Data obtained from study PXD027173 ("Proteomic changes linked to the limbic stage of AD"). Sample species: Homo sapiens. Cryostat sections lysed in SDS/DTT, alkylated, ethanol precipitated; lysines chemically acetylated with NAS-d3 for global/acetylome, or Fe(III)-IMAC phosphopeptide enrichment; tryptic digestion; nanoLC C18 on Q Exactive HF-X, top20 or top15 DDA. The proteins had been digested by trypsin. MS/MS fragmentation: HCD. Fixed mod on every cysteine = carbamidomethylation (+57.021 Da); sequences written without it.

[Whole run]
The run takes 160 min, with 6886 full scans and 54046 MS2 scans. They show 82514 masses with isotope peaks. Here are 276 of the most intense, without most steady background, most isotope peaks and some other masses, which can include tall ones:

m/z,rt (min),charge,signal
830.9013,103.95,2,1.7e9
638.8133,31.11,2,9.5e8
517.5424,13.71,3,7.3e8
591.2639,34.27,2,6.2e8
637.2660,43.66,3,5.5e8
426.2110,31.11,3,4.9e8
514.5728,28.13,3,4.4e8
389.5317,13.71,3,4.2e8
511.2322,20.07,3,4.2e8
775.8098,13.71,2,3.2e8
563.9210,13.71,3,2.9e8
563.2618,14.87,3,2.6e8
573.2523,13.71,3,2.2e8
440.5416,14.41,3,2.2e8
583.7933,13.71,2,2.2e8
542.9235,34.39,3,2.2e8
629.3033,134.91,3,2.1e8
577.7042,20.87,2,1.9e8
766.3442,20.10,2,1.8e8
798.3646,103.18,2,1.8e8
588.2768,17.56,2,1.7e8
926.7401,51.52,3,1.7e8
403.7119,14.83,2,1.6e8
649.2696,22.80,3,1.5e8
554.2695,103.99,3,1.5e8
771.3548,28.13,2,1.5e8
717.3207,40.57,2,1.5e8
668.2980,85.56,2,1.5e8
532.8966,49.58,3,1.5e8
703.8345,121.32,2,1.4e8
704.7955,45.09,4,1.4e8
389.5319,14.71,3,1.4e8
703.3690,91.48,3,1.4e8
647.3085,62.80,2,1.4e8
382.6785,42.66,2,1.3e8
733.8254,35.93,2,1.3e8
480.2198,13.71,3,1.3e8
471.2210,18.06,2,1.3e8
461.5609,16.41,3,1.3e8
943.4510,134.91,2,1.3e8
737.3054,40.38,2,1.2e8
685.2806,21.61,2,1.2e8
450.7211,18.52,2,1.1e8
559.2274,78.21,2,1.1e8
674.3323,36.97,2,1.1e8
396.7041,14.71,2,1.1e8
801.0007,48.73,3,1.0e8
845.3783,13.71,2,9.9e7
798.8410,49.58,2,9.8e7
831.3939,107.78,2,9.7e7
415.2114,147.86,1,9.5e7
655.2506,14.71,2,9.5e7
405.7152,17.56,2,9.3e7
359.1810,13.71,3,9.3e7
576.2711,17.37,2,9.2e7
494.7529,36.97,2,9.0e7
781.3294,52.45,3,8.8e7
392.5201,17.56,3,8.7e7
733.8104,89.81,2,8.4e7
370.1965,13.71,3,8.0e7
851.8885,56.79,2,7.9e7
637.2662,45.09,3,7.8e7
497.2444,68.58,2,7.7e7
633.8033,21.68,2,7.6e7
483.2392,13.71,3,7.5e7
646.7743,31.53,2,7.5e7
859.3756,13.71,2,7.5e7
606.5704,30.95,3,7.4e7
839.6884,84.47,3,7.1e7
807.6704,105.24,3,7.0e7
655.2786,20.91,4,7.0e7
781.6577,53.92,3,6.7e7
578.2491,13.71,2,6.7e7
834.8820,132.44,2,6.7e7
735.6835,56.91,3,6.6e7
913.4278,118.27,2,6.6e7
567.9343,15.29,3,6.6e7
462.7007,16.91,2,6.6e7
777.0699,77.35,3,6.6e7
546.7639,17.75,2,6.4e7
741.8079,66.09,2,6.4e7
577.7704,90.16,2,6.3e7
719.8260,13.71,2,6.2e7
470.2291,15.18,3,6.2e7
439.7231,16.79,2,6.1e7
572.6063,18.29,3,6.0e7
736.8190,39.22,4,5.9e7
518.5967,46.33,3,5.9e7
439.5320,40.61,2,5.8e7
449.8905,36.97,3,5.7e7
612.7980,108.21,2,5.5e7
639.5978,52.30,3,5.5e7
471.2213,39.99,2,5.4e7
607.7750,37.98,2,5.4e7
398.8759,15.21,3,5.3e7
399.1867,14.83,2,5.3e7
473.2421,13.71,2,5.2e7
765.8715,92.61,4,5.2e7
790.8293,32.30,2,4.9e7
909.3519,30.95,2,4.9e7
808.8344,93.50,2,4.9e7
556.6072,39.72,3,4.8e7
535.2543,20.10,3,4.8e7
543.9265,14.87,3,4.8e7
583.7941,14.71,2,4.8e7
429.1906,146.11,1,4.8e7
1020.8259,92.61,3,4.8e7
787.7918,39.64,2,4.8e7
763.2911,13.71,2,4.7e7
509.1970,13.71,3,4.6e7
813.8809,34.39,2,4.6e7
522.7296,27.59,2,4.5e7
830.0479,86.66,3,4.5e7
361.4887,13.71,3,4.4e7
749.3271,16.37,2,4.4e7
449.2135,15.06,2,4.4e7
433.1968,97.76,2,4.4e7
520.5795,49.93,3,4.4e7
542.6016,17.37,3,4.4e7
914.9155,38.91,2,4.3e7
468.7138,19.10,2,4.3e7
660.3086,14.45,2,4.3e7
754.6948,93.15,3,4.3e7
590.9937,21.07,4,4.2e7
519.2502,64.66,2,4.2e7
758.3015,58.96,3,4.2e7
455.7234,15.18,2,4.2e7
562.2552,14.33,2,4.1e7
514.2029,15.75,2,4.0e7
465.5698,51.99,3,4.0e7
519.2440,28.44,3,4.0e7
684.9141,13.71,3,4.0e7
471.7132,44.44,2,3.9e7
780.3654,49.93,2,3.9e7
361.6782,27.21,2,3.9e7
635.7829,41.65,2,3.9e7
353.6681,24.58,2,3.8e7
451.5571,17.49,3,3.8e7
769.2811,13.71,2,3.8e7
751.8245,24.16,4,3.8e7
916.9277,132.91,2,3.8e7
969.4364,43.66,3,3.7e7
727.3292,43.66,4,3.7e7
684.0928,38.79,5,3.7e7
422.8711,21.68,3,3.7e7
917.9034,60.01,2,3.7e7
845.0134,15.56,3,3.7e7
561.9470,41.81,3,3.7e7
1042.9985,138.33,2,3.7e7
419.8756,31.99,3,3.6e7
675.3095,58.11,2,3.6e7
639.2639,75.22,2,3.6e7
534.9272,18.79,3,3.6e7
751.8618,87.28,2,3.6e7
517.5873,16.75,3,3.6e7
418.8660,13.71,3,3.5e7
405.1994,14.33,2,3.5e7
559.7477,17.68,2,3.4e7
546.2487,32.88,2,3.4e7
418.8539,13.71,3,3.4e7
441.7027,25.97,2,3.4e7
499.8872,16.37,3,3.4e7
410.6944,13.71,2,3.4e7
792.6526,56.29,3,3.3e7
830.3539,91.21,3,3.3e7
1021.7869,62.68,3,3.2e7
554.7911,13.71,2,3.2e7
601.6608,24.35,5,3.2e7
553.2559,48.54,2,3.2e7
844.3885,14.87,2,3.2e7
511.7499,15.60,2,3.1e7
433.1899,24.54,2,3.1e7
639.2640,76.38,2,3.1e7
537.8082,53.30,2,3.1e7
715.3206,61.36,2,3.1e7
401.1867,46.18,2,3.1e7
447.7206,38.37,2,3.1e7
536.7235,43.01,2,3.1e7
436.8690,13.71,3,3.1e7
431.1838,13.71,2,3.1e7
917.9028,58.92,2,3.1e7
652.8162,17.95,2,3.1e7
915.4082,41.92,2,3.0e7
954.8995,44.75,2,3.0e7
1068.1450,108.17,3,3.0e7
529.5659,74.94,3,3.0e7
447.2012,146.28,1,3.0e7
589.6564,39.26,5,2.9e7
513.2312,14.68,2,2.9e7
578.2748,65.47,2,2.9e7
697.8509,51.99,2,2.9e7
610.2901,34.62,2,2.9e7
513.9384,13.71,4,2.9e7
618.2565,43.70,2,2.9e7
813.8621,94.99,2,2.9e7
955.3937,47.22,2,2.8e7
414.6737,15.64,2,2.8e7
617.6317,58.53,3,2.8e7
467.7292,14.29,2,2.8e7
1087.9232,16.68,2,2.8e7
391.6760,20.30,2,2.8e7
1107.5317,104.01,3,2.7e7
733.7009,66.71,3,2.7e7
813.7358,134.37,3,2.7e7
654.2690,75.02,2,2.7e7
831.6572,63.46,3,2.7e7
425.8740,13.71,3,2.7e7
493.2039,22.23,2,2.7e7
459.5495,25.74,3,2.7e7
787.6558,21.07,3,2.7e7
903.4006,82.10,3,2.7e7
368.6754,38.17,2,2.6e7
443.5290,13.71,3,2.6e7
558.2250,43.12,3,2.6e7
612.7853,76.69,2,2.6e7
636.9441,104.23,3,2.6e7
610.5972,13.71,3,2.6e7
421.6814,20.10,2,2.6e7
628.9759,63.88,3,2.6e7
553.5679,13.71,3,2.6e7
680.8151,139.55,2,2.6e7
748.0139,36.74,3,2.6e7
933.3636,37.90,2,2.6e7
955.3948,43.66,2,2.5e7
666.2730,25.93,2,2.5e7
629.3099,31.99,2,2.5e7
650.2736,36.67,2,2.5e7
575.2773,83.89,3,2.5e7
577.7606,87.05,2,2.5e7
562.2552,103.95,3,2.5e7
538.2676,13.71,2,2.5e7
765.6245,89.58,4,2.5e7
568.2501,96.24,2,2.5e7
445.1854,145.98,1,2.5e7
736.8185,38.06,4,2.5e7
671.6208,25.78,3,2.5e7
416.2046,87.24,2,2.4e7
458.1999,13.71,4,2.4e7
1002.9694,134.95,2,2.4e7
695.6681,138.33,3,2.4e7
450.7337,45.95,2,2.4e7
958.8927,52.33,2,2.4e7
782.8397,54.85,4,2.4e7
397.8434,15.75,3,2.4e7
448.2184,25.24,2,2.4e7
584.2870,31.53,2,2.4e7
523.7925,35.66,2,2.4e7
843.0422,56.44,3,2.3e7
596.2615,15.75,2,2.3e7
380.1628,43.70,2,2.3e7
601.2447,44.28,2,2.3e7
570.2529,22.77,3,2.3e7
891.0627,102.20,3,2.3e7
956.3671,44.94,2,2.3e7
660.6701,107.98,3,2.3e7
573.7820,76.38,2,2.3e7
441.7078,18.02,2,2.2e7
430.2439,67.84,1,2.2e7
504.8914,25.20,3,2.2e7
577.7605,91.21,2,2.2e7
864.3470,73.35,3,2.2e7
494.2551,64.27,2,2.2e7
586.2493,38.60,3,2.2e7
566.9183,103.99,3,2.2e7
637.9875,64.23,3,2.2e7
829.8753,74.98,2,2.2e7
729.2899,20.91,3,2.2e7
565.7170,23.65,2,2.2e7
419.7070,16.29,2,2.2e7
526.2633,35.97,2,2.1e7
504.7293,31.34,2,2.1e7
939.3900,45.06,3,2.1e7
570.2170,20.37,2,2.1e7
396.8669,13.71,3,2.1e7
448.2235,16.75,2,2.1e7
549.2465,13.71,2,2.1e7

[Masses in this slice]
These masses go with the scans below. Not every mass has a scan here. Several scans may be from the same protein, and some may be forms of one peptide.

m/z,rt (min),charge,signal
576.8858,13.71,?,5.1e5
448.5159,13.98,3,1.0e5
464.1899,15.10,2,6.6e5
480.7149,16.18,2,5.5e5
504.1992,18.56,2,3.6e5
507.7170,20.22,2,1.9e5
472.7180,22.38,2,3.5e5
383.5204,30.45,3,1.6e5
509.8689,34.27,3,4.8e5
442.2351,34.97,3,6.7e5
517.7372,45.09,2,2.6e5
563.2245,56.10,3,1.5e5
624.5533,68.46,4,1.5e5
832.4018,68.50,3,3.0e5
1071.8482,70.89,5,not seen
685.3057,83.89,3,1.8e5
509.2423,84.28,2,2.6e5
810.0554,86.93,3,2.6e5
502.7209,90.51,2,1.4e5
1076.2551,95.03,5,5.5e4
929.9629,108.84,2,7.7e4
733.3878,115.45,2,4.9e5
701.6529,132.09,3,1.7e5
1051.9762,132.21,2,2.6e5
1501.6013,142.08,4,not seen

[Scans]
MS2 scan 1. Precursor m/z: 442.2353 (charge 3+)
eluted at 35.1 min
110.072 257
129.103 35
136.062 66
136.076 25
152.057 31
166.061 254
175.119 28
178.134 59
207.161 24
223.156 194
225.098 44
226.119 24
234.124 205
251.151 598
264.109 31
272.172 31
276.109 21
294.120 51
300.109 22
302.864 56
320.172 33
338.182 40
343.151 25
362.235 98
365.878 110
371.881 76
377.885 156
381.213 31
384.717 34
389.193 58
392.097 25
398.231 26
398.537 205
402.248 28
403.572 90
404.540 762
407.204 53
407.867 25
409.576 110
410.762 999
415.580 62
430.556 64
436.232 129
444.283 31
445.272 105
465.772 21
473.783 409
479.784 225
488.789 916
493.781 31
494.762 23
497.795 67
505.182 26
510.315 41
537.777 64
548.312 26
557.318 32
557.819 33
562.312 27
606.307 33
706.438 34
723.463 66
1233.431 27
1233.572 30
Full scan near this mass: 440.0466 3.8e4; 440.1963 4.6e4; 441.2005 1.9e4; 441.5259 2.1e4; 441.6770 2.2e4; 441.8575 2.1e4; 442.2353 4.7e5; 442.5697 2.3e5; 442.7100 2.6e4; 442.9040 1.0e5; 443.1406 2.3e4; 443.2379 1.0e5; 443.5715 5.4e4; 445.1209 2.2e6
Leading candidate: LHSS[+79.9663]PPVVRPR
Chance of being right: 99%
Next best: nothing close
From: Microtubule-associated serine/threonine-protein kinase 1 (MAST1, Q9Y2H9)
Fragment annotation: [(175.119, "y1"), (272.172, "y2"), (723.463, "y6"), (362.235, "y6^2"), (410.762, "y7^2"), (537.777, "y9^2"), (606.307, "y10^2"), (404.540, "y10^3"), (251.151, "b2"), (338.182, "b3"), (505.182, "b4"), (510.315, "y4-NH3"), (706.438, "y6-NH3"), (402.248, "y7-NH3^2"), (445.272, "y8-H3PO4^2"), (488.789, "y9-H3PO4^2"), (557.318, "y10-H3PO4^2"), (320.172, "b3-H2O"), (407.204, "b4-H3PO4"), (223.156, "a2"), (409.576, "precursor-H3PO4^3"), (436.232, "precursor-H2O^3"), (225.098, "internal HS"), (392.097, "internal HSS[+79.9663]"), (110.072, "imm(H)"), (557.819, "y10-H3PO4^2 13C")]

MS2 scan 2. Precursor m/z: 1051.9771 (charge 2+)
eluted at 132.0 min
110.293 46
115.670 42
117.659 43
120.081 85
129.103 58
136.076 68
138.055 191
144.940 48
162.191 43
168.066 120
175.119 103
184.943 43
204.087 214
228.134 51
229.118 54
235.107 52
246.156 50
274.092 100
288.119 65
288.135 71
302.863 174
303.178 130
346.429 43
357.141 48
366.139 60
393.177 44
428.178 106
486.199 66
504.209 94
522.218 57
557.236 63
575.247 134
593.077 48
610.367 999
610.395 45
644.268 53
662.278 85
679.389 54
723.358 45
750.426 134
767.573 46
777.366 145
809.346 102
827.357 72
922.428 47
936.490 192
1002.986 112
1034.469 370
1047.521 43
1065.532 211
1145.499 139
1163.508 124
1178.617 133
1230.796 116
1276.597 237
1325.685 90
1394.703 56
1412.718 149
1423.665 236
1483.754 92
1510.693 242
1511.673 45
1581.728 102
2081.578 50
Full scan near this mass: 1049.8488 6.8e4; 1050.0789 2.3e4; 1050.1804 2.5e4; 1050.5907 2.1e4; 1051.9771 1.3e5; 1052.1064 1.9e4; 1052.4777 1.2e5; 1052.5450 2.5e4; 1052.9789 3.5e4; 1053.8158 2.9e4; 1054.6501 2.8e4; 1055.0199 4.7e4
Leading candidate: FSASEASFLEGEAS[+79.9663]PPLGAR
Chance of being right: 99%
Next best: nothing close
From: Microtubule-associated serine/threonine-protein kinase 1 (MAST1, Q9Y2H9)
Fragment annotation: [(175.119, "y1"), (246.156, "y2"), (303.178, "y3"), (610.367, "y6"), (777.366, "y7"), (1034.469, "y10"), (1163.508, "y11"), (1276.597, "y12"), (1423.665, "y13"), (1510.693, "y14"), (1581.728, "y15"), (235.107, "b2"), (393.177, "b4"), (522.218, "b5"), (827.357, "b8"), (679.389, "y7-H3PO4"), (750.426, "y8-H3PO4"), (936.490, "y10-H3PO4"), (1065.532, "y11-H3PO4"), (1145.499, "y11-H2O"), (1178.617, "y12-H3PO4"), (1325.685, "y13-H3PO4"), (1412.718, "y14-H3PO4"), (1483.754, "y15-H3PO4"), (288.135, "b3-H2O"), (504.209, "b5-H2O"), (575.247, "b6-H2O"), (662.278, "b7-H2O"), (809.346, "b8-H2O"), (922.428, "b9-H2O"), (1002.986, "precursor-H3PO4^2"), (288.119, "internal ASE"), (120.081, "imm(F)")]

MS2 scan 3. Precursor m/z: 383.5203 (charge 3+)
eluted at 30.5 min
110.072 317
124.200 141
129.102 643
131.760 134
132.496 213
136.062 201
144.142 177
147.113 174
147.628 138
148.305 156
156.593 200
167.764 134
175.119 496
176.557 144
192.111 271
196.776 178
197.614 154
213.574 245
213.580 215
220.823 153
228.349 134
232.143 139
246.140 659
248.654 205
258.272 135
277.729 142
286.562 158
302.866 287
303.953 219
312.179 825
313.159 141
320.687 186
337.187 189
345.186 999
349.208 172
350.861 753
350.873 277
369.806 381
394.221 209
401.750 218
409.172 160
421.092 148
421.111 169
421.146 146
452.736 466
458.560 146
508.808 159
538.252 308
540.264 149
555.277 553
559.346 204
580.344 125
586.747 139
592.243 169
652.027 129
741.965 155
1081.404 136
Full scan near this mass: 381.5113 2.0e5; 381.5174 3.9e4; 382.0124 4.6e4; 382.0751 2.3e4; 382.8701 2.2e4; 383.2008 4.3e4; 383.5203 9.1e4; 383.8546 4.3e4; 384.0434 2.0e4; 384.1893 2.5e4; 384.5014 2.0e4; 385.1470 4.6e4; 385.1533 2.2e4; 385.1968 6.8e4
Leading candidate: KELS[+79.9663]DIAHR
Chance of being right: 35%
Next best: nothing close
From: Fructose-bisphosphate aldolase A (ALDOA, P04075), if the peptide is right
Fragment annotation: [(175.119, "y1"), (312.179, "y2"), (156.593, "y2^2"), (192.111, "y3^2"), (248.654, "y4^2"), (555.277, "b5-H3PO4"), (350.861, "precursor-H3PO4^3"), (110.072, "imm(H)")]

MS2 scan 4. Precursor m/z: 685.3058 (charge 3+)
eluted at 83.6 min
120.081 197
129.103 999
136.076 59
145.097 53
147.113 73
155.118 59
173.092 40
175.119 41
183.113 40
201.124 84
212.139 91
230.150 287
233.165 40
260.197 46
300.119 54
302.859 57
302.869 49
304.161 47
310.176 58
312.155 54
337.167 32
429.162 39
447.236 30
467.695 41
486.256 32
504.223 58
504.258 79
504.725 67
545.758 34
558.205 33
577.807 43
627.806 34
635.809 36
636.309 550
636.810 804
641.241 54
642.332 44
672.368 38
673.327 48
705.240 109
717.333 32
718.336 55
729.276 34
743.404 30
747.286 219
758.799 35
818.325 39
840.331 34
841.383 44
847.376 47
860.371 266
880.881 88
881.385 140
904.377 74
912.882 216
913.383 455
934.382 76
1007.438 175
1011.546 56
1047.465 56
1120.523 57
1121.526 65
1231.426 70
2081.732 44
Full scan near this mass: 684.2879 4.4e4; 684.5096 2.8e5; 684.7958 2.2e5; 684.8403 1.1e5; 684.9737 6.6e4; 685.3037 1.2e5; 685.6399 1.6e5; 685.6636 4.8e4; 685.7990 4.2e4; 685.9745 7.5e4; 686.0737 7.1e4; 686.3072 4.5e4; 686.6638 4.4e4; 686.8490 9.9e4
Leading candidate: TKPSDEEM[+15.9949]LFIY[+79.9663]GHYK
Chance of being right: 99%
Next best: nothing close
From: Acyl-CoA-binding protein (DBI, P07108)
Fragment annotation: [(147.113, "y1"), (310.176, "y2"), (447.236, "y3"), (504.258, "y4"), (747.286, "y5"), (860.371, "y6"), (1007.438, "y7"), (504.223, "y7^2"), (1120.523, "y8"), (912.882, "y14^2"), (230.150, "b2"), (934.382, "b8"), (467.695, "b8^2"), (1047.465, "b9"), (129.103, "y1-H2O"), (880.881, "y14-CH4SO^2"), (904.377, "y14-NH3^2"), (212.139, "b2-H2O"), (300.119, "internal PSD"), (429.162, "internal PSDE"), (558.205, "internal PSDEE"), (705.240, "internal PSDEEM[+15.9949]"), (120.081, "imm(F)"), (136.076, "imm(Y)"), (504.725, "y7^2 13C"), (881.385, "y14-CH4SO^2 13C"), (913.383, "y14^2 13C"), (1121.526, "y8 13C")]

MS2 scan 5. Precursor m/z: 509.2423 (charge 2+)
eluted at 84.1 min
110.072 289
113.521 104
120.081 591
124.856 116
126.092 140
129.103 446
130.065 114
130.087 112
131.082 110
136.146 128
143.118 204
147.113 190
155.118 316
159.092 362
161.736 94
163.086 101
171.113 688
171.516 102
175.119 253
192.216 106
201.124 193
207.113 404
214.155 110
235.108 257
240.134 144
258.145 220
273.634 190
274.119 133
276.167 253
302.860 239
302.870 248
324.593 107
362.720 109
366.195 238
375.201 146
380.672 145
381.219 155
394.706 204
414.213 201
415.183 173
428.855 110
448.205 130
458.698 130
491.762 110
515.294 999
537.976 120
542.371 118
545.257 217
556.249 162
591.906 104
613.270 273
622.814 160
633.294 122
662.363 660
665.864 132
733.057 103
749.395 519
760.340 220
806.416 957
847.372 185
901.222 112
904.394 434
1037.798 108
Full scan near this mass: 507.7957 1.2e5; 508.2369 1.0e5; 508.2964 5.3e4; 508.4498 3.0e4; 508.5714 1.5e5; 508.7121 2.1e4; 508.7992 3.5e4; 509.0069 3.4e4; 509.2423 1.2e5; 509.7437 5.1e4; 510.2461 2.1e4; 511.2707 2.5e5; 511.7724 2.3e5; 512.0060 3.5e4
Leading candidate: LGSFGS[+79.9663]ITR
Chance of being right: 99%
Next best: nothing close
From: Filamin-C (FLNC, Q14315)
Fragment annotation: [(175.119, "y1"), (276.167, "y2"), (556.249, "y4"), (613.270, "y5"), (760.340, "y6"), (380.672, "y6^2"), (847.372, "y7"), (904.394, "y8"), (171.113, "b2"), (258.145, "b3"), (515.294, "y5-H3PO4"), (662.363, "y6-H3PO4"), (749.395, "y7-H3PO4"), (375.201, "y7-H3PO4^2"), (415.183, "y7-H2O^2"), (806.416, "y8-H3PO4"), (240.134, "b3-H2O"), (143.118, "a2"), (207.113, "internal SF-CO"), (235.108, "internal SF"), (120.081, "imm(F)")]

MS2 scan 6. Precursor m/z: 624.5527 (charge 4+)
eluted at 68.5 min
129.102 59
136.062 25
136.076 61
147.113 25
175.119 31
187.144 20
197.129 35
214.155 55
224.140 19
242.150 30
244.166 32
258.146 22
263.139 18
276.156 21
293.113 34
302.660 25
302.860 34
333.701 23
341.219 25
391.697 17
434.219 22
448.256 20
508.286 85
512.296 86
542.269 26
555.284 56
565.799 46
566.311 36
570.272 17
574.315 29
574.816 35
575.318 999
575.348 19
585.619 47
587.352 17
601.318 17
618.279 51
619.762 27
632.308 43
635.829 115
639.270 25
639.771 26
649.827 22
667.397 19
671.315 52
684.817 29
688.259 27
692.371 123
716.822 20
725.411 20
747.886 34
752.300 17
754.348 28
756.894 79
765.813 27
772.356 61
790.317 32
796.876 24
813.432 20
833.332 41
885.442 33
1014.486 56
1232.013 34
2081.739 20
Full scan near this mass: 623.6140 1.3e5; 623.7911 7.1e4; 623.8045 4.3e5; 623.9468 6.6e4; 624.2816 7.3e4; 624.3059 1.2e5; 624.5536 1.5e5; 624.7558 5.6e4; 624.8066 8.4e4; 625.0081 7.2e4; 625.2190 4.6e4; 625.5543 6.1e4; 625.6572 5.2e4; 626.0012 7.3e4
Leading candidate: RQEGAETLELS[+79.9663]ADGRPVTTQTR
Chance of being right: 90%
Next best: nothing close
From: Vesicular glutamate transporter 1 (SLC17A7, Q9P2U7)
Fragment annotation: [(175.119, "y1"), (508.286, "y9^2"), (565.799, "y10^2"), (601.318, "y11^2"), (684.817, "y12^2"), (542.269, "b5"), (671.315, "b6"), (772.356, "b7"), (885.442, "b8"), (1014.486, "b9"), (635.829, "y12-H3PO4^2"), (692.371, "y13-H3PO4^2"), (756.894, "y14-H3PO4^2"), (796.876, "y14-H2O^2"), (813.432, "y15-H3PO4^2"), (754.348, "b7-H2O"), (434.219, "b8-H2O^2"), (555.284, "b10-H2O^2"), (639.270, "b11-NH3^2"), (639.771, "b11-NH3^2 13C")]

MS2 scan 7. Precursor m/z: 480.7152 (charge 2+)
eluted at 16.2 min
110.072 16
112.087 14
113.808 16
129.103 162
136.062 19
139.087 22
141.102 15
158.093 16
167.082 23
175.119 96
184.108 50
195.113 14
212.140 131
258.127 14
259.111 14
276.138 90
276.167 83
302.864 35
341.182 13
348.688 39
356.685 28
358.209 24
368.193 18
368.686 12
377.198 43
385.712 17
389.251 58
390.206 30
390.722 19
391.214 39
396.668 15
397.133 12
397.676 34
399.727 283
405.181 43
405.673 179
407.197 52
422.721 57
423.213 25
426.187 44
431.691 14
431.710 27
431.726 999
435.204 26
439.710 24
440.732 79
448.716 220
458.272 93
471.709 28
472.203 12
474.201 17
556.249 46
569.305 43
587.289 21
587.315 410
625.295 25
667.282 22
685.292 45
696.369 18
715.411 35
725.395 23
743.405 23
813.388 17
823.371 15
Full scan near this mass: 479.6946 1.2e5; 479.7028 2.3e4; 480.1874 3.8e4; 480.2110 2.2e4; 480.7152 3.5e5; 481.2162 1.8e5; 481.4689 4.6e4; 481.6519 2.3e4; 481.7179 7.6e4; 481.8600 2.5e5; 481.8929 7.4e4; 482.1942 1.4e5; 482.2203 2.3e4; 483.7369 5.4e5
Leading candidate: M[+15.9949]KES[+79.9663]ITR
Chance of being right: 99%
Next best: nothing close
From: Filamin-C (FLNC, Q14315)
Fragment annotation: [(175.119, "y1"), (276.167, "y2"), (389.251, "y3"), (556.249, "y4"), (685.292, "y5"), (813.388, "y6"), (407.197, "y6^2"), (276.138, "b2"), (405.181, "b3"), (158.093, "y1-NH3"), (458.272, "y4-H3PO4"), (587.315, "y5-H3PO4"), (667.282, "y5-H2O"), (715.411, "y6-H3PO4"), (358.209, "y6-H3PO4^2"), (212.140, "b2-CH4SO"), (258.127, "b2-H2O"), (259.111, "b2-NH3"), (341.182, "b3-CH4SO"), (474.201, "b4-H3PO4"), (587.289, "b5-H3PO4"), (431.726, "precursor-H3PO4^2"), (448.716, "precursor-CH4SO^2"), (471.709, "precursor-H2O^2"), (472.203, "precursor-NH3^2"), (112.087, "imm(R-NH3)")]

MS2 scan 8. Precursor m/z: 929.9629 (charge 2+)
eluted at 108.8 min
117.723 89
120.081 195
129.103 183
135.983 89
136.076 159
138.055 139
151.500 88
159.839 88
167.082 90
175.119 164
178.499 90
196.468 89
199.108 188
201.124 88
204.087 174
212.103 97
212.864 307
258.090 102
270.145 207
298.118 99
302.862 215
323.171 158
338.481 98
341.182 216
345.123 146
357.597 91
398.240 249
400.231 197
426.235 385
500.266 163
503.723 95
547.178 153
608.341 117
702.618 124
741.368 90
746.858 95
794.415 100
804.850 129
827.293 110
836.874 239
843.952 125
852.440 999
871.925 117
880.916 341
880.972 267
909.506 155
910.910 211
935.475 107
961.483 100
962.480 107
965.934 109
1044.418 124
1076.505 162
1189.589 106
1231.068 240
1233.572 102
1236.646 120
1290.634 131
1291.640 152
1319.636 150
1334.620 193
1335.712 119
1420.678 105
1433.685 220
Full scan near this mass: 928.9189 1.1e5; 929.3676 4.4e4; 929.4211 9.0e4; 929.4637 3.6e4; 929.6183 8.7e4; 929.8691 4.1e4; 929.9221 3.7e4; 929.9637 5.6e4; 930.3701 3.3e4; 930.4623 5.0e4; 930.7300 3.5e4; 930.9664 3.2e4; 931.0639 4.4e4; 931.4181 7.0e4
Leading candidate: TPNIVTTVT[+79.9663]PPGTPPMR
Chance of being right: 90%
Next best: TPNIVTT[+79.9663]VTPPGTPPMR (10%)
From: Kinase suppressor of Ras 2 (KSR2, Q6VAB6)
Fragment annotation for the first candidate: [(175.119, "y1"), (500.266, "y4"), (852.440, "y8"), (1233.572, "y11"), (1334.620, "y12"), (1433.685, "y13"), (199.108, "b2"), (426.235, "b4"), (935.475, "y9-H3PO4"), (1236.646, "y12-H3PO4"), (1335.712, "y13-H3PO4"), (608.341, "b6-H2O"), (909.506, "b9-H3PO4"), (398.240, "a4"), (880.972, "precursor-H3PO4^2")]

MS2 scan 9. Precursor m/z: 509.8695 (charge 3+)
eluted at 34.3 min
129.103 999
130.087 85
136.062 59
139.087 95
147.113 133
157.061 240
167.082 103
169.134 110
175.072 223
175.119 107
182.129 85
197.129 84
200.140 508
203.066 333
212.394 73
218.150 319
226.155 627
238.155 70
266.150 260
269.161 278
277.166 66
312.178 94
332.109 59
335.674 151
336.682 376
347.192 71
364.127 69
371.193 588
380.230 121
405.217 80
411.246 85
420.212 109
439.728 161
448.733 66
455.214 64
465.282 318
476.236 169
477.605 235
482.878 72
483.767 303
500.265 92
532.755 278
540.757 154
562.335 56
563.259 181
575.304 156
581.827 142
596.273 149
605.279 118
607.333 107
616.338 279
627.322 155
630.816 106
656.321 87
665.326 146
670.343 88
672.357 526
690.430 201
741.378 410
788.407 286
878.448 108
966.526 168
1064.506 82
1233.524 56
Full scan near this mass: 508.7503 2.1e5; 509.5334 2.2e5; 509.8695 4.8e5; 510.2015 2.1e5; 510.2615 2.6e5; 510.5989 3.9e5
Leading candidate: SDESDSS[+79.9663]LSEVHR
Chance of being right: 80%
Next best: SDESDS[+79.9663]SLSEVHR (10%)
From: Kinesin-like protein KIF21A (KIF21A, Q7Z4S6)
Fragment annotation for the first candidate: [(175.119, "y1"), (312.178, "y2"), (411.246, "y3"), (627.322, "y5"), (203.066, "b2"), (332.109, "b3"), (405.217, "y7-H3PO4^2"), (448.733, "y8-H3PO4^2"), (175.072, "a2")]

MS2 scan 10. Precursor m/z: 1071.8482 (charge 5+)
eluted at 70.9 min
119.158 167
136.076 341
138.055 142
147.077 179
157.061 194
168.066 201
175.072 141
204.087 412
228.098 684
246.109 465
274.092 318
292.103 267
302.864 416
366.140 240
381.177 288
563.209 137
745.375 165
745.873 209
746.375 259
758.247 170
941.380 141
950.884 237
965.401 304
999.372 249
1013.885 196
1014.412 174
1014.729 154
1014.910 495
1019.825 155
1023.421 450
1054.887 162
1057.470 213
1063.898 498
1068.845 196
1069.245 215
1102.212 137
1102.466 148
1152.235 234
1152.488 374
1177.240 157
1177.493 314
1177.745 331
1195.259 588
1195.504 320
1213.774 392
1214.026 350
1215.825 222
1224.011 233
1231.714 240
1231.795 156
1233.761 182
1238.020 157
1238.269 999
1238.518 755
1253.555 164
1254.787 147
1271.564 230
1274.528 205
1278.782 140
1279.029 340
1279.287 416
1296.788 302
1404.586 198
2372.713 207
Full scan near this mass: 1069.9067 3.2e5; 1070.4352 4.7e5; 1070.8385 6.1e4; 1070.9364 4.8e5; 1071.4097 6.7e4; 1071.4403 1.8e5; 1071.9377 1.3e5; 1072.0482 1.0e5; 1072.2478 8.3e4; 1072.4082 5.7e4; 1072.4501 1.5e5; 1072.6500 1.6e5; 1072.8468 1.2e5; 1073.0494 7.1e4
Leading candidate: unassigned

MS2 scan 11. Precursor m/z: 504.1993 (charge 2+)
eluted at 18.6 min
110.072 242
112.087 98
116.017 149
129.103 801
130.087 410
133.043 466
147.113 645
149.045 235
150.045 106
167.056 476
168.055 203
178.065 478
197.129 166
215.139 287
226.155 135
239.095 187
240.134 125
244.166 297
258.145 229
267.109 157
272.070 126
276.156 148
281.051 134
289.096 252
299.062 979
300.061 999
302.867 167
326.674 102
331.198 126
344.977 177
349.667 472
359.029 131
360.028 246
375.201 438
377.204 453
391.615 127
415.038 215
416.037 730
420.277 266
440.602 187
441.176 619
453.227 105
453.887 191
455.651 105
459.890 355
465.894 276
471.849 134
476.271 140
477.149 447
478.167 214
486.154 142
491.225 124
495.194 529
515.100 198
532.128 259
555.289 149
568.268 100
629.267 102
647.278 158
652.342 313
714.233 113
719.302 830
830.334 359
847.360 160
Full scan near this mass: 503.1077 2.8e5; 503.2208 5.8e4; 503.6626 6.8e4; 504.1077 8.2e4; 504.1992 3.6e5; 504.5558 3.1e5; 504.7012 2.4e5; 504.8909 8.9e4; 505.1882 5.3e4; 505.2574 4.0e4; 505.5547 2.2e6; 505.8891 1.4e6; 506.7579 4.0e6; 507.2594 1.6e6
Leading candidate: CQY[+79.9663]VTEK
Chance of being right: 99%
Next best: nothing close
From: Fructose-bisphosphate aldolase A (ALDOA, P04075) (or a close relative)
Fragment annotation: [(147.113, "y1"), (276.156, "y2"), (377.204, "y3"), (476.271, "y4"), (719.302, "y5"), (847.360, "y6"), (289.096, "b2"), (532.128, "b3"), (129.103, "y1-H2O"), (130.087, "y1-NH3"), (258.145, "y2-H2O"), (830.334, "y6-NH3"), (272.070, "b2-NH3"), (515.100, "b3-NH3"), (714.233, "b5-H2O"), (133.043, "a1"), (495.194, "precursor-H2O^2")]

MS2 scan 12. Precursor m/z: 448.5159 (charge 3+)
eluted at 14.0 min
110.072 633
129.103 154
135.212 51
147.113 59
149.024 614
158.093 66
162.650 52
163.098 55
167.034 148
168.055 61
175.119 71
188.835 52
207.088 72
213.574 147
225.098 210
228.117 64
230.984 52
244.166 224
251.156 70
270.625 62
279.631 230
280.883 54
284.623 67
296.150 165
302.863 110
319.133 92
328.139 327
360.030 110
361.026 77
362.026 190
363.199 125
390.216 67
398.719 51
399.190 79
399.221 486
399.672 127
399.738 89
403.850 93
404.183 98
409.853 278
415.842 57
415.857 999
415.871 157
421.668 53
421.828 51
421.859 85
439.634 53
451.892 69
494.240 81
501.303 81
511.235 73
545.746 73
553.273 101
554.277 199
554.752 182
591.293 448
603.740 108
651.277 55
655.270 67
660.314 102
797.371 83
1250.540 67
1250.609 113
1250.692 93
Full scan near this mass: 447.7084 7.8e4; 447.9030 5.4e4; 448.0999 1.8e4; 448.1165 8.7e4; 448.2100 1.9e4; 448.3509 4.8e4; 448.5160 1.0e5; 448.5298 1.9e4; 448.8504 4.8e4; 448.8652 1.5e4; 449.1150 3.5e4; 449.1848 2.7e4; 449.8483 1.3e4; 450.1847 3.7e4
Leading candidate: HSHSHS[+79.9663]PMSTR
Chance of being right: 90%
Next best: HSHS[+79.9663]HSPMSTR (5%)
From: Transformer-2 protein homolog beta (TRA2B, P62995)
Fragment annotation for the first candidate: [(175.119, "y1"), (363.199, "y3"), (494.240, "y4"), (591.293, "y5"), (296.150, "y5^2"), (603.740, "y10^2"), (225.098, "b2"), (158.093, "y1-NH3"), (660.314, "y6-H3PO4"), (797.371, "y7-H3PO4"), (399.190, "y7-H3PO4^2"), (511.235, "y9-H3PO4^2"), (554.752, "y10-H3PO4^2"), (207.088, "b2-H2O"), (284.623, "b5-H2O^2"), (655.270, "b6-H3PO4"), (328.139, "b6-H3PO4^2"), (415.857, "precursor-H3PO4^3"), (110.072, "imm(H)")]

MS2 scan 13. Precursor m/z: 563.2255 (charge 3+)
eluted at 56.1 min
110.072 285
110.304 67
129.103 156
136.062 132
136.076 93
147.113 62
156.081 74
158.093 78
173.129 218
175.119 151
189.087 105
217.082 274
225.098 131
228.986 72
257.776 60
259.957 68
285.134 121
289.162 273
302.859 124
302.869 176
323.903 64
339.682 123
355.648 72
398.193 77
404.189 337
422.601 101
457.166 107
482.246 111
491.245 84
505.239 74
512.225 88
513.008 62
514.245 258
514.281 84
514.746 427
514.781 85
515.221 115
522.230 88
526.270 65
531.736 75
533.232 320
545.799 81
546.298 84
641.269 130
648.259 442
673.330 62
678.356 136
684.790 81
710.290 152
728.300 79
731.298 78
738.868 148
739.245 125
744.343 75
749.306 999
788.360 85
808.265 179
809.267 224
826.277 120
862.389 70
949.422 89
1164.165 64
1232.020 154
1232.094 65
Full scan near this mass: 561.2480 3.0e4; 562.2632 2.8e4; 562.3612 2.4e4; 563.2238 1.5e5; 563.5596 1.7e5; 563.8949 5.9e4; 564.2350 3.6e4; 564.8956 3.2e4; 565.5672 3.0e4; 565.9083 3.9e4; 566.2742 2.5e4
Leading candidate: HFGS[+79.9663]TESITDEDGGR
Chance of being right: 80%
Next best: HFGST[+79.9663]ESITDEDGGR (20%)
From: Microtubule-associated serine/threonine-protein kinase 1 (MAST1, Q9Y2H9)
Fragment annotation for the first candidate: [(175.119, "y1"), (289.162, "y3"), (404.189, "y4"), (533.232, "y5"), (648.259, "y6"), (749.306, "y7"), (862.389, "y8"), (949.422, "y9"), (285.134, "b2"), (739.245, "b6"), (826.277, "b7"), (158.093, "y1-NH3"), (515.221, "y5-H2O"), (731.298, "y7-H2O"), (512.225, "b5-H3PO4"), (641.269, "b6-H3PO4"), (728.300, "b7-H3PO4"), (808.265, "b7-H2O"), (189.087, "internal ES-CO"), (217.082, "internal ES"), (110.072, "imm(H)")]

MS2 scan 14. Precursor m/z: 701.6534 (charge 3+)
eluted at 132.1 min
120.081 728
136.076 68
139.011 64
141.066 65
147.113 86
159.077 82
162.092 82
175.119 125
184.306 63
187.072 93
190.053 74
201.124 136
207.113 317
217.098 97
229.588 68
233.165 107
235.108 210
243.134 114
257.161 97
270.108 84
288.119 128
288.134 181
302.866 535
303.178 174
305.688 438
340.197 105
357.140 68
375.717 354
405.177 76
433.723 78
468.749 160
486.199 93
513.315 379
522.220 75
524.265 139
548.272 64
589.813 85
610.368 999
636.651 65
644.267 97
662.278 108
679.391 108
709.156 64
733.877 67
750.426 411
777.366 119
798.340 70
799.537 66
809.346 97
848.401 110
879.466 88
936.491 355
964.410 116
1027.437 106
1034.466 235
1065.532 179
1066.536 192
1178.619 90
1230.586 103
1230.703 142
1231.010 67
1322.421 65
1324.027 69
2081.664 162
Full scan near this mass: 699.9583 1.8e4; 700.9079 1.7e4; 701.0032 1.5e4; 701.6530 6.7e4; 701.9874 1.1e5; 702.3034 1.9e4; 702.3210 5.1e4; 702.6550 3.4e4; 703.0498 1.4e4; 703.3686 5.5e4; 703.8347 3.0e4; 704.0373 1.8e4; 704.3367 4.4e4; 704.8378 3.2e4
The same neutral mass as scan 2, at another charge and at about the same time. Shared peaks include that scan's b2, b5, y1, y3, y6, y7 and y10.
Leading candidate: FSASEASFLEGEAS[+79.9663]PPLGAR
Chance of being right: 99%
Next best: nothing close
From: Microtubule-associated serine/threonine-protein kinase 1 (MAST1, Q9Y2H9)
Fragment annotation: [(175.119, "y1"), (303.178, "y3"), (513.315, "y5"), (257.161, "y5^2"), (610.368, "y6"), (305.688, "y6^2"), (777.366, "y7"), (848.401, "y8"), (1034.466, "y10"), (235.108, "b2"), (522.220, "b5"), (679.391, "y7-H3PO4"), (340.197, "y7-H3PO4^2"), (750.426, "y8-H3PO4"), (375.717, "y8-H3PO4^2"), (879.466, "y9-H3PO4"), (936.491, "y10-H3PO4"), (468.749, "y10-H3PO4^2"), (1065.532, "y11-H3PO4"), (1178.619, "y12-H3PO4"), (589.813, "y12-H3PO4^2"), (217.098, "b2-H2O"), (288.134, "b3-H2O"), (662.278, "b7-H2O"), (809.346, "b8-H2O"), (207.113, "a2"), (141.066, "internal SA-H2O"), (159.077, "internal SA"), (187.072, "internal EG"), (243.134, "internal LE"), (270.108, "internal ASE-H2O"), (288.119, "internal ASE"), (120.081, "imm(F)"), (1066.536, "y11-H3PO4 13C")]

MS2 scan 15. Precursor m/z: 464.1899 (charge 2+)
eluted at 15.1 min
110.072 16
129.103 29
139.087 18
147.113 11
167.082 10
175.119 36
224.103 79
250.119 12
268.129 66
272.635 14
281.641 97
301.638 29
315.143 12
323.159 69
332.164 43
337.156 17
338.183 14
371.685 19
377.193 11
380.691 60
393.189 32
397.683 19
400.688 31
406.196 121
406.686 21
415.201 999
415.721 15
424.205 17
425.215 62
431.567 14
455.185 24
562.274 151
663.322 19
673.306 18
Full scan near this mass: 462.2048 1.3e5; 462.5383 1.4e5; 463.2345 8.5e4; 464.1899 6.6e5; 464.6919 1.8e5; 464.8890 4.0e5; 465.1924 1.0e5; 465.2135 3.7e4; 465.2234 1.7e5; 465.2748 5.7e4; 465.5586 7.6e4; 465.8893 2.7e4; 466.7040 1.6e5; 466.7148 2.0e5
Leading candidate: S[+79.9663]PTHSYR
Chance of being right: 99%
Next best: nothing close
From: Microtubule-associated serine/threonine-protein kinase 1 (MAST1, Q9Y2H9)
Fragment annotation: [(175.119, "y1"), (338.183, "y2"), (425.215, "y3"), (562.274, "y4"), (281.641, "y4^2"), (663.322, "y5"), (332.164, "y5^2"), (380.691, "y6^2"), (272.635, "y4-H2O^2"), (323.159, "y5-H2O^2"), (371.685, "y6-H2O^2"), (167.082, "b2-H3PO4"), (268.129, "b3-H3PO4"), (415.201, "precursor-H3PO4^2"), (455.185, "precursor-H2O^2"), (110.072, "imm(H)")]

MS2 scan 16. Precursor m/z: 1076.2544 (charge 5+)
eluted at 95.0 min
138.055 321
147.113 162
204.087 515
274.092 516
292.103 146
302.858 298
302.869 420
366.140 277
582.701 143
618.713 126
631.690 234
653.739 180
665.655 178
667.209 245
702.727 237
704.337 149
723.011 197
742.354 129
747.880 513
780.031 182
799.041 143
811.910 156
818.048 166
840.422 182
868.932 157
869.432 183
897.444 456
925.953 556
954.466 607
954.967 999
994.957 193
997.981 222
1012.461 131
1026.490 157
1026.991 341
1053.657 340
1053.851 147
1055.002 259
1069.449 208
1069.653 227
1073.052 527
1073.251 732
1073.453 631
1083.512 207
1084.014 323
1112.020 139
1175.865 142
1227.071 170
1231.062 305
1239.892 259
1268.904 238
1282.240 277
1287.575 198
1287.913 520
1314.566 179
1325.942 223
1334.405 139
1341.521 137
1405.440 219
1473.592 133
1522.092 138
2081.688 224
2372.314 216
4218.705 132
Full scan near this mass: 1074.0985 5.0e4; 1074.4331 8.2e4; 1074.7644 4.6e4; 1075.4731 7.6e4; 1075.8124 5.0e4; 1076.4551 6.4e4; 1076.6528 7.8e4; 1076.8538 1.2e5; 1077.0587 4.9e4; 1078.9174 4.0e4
Leading candidate: none found

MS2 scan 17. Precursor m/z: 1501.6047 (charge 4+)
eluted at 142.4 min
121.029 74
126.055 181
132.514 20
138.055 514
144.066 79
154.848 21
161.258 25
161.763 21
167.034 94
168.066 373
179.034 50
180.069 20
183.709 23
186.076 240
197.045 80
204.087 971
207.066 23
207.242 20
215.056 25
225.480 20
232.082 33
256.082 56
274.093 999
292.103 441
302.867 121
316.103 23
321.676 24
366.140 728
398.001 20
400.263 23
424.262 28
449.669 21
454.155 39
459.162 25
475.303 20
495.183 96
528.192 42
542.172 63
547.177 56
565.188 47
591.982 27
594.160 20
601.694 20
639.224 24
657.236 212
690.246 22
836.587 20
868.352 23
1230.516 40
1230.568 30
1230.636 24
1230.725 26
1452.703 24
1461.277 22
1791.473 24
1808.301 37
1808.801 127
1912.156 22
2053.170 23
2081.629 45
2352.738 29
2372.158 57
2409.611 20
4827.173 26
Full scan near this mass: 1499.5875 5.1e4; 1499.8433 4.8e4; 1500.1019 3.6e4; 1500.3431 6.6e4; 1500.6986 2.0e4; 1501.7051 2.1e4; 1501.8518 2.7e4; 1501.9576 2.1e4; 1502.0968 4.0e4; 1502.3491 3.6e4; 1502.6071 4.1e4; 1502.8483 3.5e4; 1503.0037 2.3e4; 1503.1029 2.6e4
Leading candidate: unidentified

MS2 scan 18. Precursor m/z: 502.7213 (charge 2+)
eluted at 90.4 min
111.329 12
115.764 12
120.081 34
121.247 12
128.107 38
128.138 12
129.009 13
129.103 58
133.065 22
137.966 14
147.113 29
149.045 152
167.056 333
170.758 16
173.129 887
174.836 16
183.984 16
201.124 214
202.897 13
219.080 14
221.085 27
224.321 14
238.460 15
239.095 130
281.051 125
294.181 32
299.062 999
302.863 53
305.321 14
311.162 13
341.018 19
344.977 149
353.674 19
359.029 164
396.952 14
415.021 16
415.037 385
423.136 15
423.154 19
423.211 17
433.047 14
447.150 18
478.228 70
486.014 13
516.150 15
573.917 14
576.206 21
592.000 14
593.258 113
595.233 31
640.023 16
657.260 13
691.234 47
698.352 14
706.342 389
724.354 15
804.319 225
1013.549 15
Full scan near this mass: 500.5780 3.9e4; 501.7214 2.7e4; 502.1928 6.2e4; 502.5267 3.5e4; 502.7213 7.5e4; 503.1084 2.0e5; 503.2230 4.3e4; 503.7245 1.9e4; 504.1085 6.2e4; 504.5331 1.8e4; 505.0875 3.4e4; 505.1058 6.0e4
Leading candidate: SILDDS[+79.9663]FK
Chance of being right: 99%
Next best: nothing close
From: Hephaestin (HEPH, Q9BQS7)
Fragment annotation: [(147.113, "y1"), (294.181, "y2"), (576.206, "y4"), (691.234, "y5"), (804.319, "y6"), (201.124, "b2"), (129.103, "y1-H2O"), (478.228, "y4-H3PO4"), (593.258, "y5-H3PO4"), (706.342, "y6-H3PO4"), (353.674, "y6-H3PO4^2"), (173.129, "a2"), (120.081, "imm(F)")]

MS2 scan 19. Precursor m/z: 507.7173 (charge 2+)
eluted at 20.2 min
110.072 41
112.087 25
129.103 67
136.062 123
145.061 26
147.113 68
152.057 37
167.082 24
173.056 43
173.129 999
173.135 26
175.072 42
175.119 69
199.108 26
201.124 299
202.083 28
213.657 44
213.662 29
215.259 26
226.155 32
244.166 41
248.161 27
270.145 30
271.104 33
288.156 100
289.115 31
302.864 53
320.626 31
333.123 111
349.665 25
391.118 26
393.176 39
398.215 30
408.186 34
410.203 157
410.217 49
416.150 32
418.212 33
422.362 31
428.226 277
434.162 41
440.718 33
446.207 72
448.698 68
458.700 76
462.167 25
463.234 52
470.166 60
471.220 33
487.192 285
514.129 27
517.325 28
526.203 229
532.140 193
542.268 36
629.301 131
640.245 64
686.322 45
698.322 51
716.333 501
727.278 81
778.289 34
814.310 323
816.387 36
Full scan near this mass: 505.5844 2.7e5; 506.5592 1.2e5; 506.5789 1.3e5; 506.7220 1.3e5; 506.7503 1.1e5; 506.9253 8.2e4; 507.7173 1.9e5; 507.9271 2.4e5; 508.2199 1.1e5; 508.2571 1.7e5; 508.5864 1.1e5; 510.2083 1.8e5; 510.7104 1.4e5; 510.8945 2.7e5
Leading candidate: SLSSNPSS[+79.9663]R
Chance of being right: 60%
Next best: SLSSNPS[+79.9663]SR (35%)
From: Microtubule-associated serine/threonine-protein kinase 1 (MAST1, Q9Y2H9) (or a close relative)
Fragment annotation for the first candidate: [(175.119, "y1"), (526.203, "y4"), (640.245, "y5"), (320.626, "y5^2"), (727.278, "y6"), (814.310, "y7"), (201.124, "b2"), (288.156, "b3"), (428.226, "y4-H3PO4"), (542.268, "y5-H3PO4"), (629.301, "y6-H3PO4"), (716.333, "y7-H3PO4"), (270.145, "b3-H2O"), (471.220, "b5-H2O"), (173.129, "a2"), (175.072, "internal SS"), (202.083, "internal SN"), (271.104, "internal SSN-H2O"), (289.115, "internal SSN"), (112.087, "imm(R-NH3)")]

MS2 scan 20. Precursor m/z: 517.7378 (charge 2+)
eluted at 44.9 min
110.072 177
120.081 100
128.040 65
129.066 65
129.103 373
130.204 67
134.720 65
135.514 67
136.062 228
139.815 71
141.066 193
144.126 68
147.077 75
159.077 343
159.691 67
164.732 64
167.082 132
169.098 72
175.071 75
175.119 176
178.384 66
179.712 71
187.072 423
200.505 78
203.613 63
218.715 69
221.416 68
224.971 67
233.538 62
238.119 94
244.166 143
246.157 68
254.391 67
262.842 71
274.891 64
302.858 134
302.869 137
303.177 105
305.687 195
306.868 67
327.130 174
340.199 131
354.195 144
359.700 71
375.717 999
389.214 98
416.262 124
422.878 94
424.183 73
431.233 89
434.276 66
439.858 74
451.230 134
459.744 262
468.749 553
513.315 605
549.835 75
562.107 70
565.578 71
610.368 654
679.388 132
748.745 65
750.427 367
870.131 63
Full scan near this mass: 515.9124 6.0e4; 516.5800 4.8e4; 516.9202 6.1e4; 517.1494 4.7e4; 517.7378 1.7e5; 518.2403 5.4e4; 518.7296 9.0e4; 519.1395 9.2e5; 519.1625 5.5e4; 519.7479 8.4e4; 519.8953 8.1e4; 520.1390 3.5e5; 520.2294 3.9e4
Relative to scan 14, the neutral mass is about 1068.48 Da lighter. The peaks in common include that scan's y1, y3, y5, y6 and y6^2.
Leading candidate: GEAS[+79.9663]PPLGAR
Chance of being right: 99%
Next best: nothing close
From: Microtubule-associated serine/threonine-protein kinase 1 (MAST1, Q9Y2H9)
Fragment annotation: [(175.119, "y1"), (246.157, "y2"), (303.177, "y3"), (416.262, "y4"), (513.315, "y5"), (610.368, "y6"), (305.687, "y6^2"), (187.072, "b2"), (679.388, "y7-H3PO4"), (340.199, "y7-H3PO4^2"), (750.427, "y8-H3PO4"), (375.717, "y8-H3PO4^2"), (327.130, "b4-H3PO4"), (424.183, "b5-H3PO4"), (159.077, "a2"), (468.749, "precursor-H3PO4^2"), (129.066, "internal GA")]

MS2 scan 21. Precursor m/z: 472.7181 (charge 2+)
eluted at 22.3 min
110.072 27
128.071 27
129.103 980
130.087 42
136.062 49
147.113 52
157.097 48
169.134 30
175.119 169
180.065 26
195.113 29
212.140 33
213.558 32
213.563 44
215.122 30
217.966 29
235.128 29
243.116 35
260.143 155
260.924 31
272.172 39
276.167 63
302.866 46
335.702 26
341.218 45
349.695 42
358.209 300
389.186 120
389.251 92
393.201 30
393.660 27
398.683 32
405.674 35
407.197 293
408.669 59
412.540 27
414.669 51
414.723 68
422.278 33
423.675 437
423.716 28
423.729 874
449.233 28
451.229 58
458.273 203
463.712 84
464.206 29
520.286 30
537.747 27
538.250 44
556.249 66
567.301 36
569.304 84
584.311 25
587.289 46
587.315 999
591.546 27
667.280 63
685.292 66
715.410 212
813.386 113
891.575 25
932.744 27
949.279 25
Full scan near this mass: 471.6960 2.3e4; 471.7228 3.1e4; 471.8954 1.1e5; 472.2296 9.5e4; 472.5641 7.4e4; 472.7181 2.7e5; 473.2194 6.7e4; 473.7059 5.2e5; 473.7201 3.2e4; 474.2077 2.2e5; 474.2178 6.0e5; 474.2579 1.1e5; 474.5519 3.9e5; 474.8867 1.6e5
Compared with scan 7, the neutral mass is about 15.99 Da lighter. Shared peaks include that scan's y1, y2, y3, y4, y5, y6 and y6^2. Moved by the same mass: that scan's b2 to 260.143, b3 to 389.186.
Leading candidate: MKES[+79.9663]ITR
Chance of being right: 99%
Next best: nothing close
From: Filamin-C (FLNC, Q14315)
Fragment annotation: [(175.119, "y1"), (276.167, "y2"), (389.251, "y3"), (556.249, "y4"), (685.292, "y5"), (813.386, "y6"), (407.197, "y6^2"), (260.143, "b2"), (389.186, "b3"), (458.273, "y4-H3PO4"), (587.315, "y5-H3PO4"), (667.280, "y5-H2O"), (715.410, "y6-H3PO4"), (358.209, "y6-H3PO4^2"), (398.683, "y6-NH3^2"), (243.116, "b2-NH3"), (423.729, "precursor-H3PO4^2"), (463.712, "precursor-H2O^2"), (464.206, "precursor-NH3^2")]

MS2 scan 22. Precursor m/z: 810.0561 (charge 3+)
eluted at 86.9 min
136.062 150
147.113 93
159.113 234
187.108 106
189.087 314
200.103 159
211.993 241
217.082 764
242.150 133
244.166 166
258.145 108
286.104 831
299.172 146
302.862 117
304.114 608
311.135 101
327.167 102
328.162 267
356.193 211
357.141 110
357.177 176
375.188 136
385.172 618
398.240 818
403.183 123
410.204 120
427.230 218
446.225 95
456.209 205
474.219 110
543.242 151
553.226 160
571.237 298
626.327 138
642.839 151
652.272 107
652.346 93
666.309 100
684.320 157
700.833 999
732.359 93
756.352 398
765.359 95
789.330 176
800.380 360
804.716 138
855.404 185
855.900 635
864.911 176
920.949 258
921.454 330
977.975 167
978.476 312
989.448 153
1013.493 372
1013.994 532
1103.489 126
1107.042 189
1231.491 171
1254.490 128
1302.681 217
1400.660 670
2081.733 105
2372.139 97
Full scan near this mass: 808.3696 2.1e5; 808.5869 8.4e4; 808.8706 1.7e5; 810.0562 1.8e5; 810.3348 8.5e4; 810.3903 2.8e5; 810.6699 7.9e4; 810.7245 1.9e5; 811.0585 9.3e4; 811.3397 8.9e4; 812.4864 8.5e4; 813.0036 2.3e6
Leading candidate: SESVANLQAQPSLNSIHSS[+79.9663]PGPK
Chance of being right: 75%
Next best: SESVANLQAQPSLNSIHS[+79.9663]SPGPK (20%)
From: Kalirin (KALRN, O60229)
Fragment annotation for the first candidate: [(147.113, "y1"), (244.166, "y2"), (398.240, "y4"), (652.272, "y6"), (789.330, "y7"), (989.448, "y9"), (1103.489, "y10"), (1400.660, "y13"), (700.833, "y13^2"), (800.380, "y15^2"), (920.949, "y17^2"), (977.975, "y18^2"), (1013.493, "y19^2"), (217.082, "b2"), (304.114, "b3"), (403.183, "b4"), (474.219, "b5"), (543.242, "y10-H2O^2"), (1302.681, "y13-H3PO4"), (756.352, "y14-NH3^2"), (855.404, "y16-H2O^2"), (855.900, "y16-NH3^2"), (286.104, "b3-H2O"), (385.172, "b4-H2O"), (456.209, "b5-H2O"), (571.237, "b6-NH3"), (684.320, "b7-NH3"), (189.087, "a2"), (375.188, "a4"), (446.225, "a5"), (159.113, "internal SV-CO"), (187.108, "internal SV"), (200.103, "internal QA"), (242.150, "internal LQ"), (258.145, "internal SVA"), (299.172, "internal ANL"), (328.162, "internal QAQ"), (356.193, "internal NLQ"), (427.230, "internal ANLQ"), (921.454, "y17^2 13C"), (978.476, "y18^2 13C"), (1013.994, "y19^2 13C")]

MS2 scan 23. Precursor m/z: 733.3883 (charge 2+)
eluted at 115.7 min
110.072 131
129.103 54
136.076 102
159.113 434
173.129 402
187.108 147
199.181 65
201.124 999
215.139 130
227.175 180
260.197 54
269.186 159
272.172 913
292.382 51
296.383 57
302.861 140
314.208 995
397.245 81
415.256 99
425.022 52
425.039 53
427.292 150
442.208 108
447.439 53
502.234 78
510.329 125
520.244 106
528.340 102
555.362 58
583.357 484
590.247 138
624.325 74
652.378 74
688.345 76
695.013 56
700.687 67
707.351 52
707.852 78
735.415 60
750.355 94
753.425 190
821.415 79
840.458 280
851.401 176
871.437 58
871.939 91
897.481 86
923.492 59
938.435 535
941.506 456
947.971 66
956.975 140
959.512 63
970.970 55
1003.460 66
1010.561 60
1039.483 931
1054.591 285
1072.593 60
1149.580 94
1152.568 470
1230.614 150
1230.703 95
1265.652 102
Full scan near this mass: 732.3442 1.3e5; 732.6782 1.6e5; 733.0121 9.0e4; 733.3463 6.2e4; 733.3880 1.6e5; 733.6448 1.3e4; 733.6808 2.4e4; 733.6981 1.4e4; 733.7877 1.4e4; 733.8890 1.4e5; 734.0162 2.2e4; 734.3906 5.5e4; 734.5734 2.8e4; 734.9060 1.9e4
Leading candidate: SLILTSTS[+79.9663]PTLPR
Chance of being right: 99%
Next best: nothing close
From: Microtubule-associated serine/threonine-protein kinase 1 (MAST1, Q9Y2H9)
Fragment annotation: [(272.172, "y2"), (583.357, "y5"), (750.355, "y6"), (851.401, "y7"), (938.435, "y8"), (1039.483, "y9"), (520.244, "y9^2"), (1152.568, "y10"), (1265.652, "y11"), (201.124, "b2"), (314.208, "b3"), (427.292, "b4"), (528.340, "b5"), (652.378, "y6-H3PO4"), (753.425, "y7-H3PO4"), (840.458, "y8-H3PO4"), (941.506, "y9-H3PO4"), (1054.591, "y10-H3PO4"), (624.325, "y11-H2O^2"), (510.329, "b5-H2O"), (173.129, "a2"), (199.181, "internal LI-CO"), (215.139, "internal LT"), (227.175, "internal LI"), (415.256, "internal ILTS")]

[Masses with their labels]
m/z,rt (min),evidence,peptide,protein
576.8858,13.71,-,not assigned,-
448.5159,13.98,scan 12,HSHSHS[+79.9663]PMSTR (site uncertain),TRA2B
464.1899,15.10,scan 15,S[+79.9663]PTHSYR,MAST1
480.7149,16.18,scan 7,M[+15.9949]KES[+79.9663]ITR,FLNC
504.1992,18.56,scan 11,CQY[+79.9663]VTEK,ALDOA (or a close relative)
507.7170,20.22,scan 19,SLSSNPSS[+79.9663]R (site uncertain),MAST1 (or a close relative)
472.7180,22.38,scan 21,MKES[+79.9663]ITR,FLNC
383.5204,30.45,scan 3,KELS[+79.9663]DIAHR (only a guess),"ALDOA, if the peptide is right"
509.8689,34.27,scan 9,SDESDSS[+79.9663]LSEVHR (site uncertain),KIF21A
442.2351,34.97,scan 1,LHSS[+79.9663]PPVVRPR,MAST1
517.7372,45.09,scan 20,GEAS[+79.9663]PPLGAR,MAST1
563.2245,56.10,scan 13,HFGS[+79.9663]TESITDEDGGR (site uncertain),MAST1
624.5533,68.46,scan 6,RQEGAETLELS[+79.9663]ADGRPVTTQTR,SLC17A7
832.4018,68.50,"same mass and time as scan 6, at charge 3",RQEGAETLELS[+79.9663]ADGRPVTTQTR,SLC17A7
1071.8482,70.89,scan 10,not assigned,-
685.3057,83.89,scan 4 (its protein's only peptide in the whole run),TKPSDEEM[+15.9949]LFIY[+79.9663]GHYK,DBI (rests on one peptide)
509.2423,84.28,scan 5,LGSFGS[+79.9663]ITR,FLNC
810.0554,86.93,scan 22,SESVANLQAQPSLNSIHSS[+79.9663]PGPK (site uncertain),KALRN
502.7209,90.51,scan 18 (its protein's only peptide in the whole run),SILDDS[+79.9663]FK,HEPH (rests on one peptide)
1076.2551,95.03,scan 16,not assigned,-
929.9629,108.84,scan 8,TPNIVTTVT[+79.9663]PPGTPPMR (site uncertain),KSR2
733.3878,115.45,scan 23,SLILTSTS[+79.9663]PTLPR,MAST1
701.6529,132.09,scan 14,FSASEASFLEGEAS[+79.9663]PPLGAR,MAST1
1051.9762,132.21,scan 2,FSASEASFLEGEAS[+79.9663]PPLGAR,MAST1
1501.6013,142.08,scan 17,not assigned,-

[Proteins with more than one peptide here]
- Scans 1, 2, 13, 14, 15, 19, 20 and 23: 7 peptides of Microtubule-associated serine/threonine-protein kinase 1 (MAST1, Q9Y2H9). These scans cover residues 36-48, 136-150, 776-795, 941-949, 1136-1142 and 1239-1249 of its 1570 residues. 1 of the peptides could also come from a close relative.
- Scans 5, 7 and 21: 2 peptides of Filamin-C (FLNC, Q14315). These scans cover residues 2134-2140 and 2231-2239 of its 2725 residues.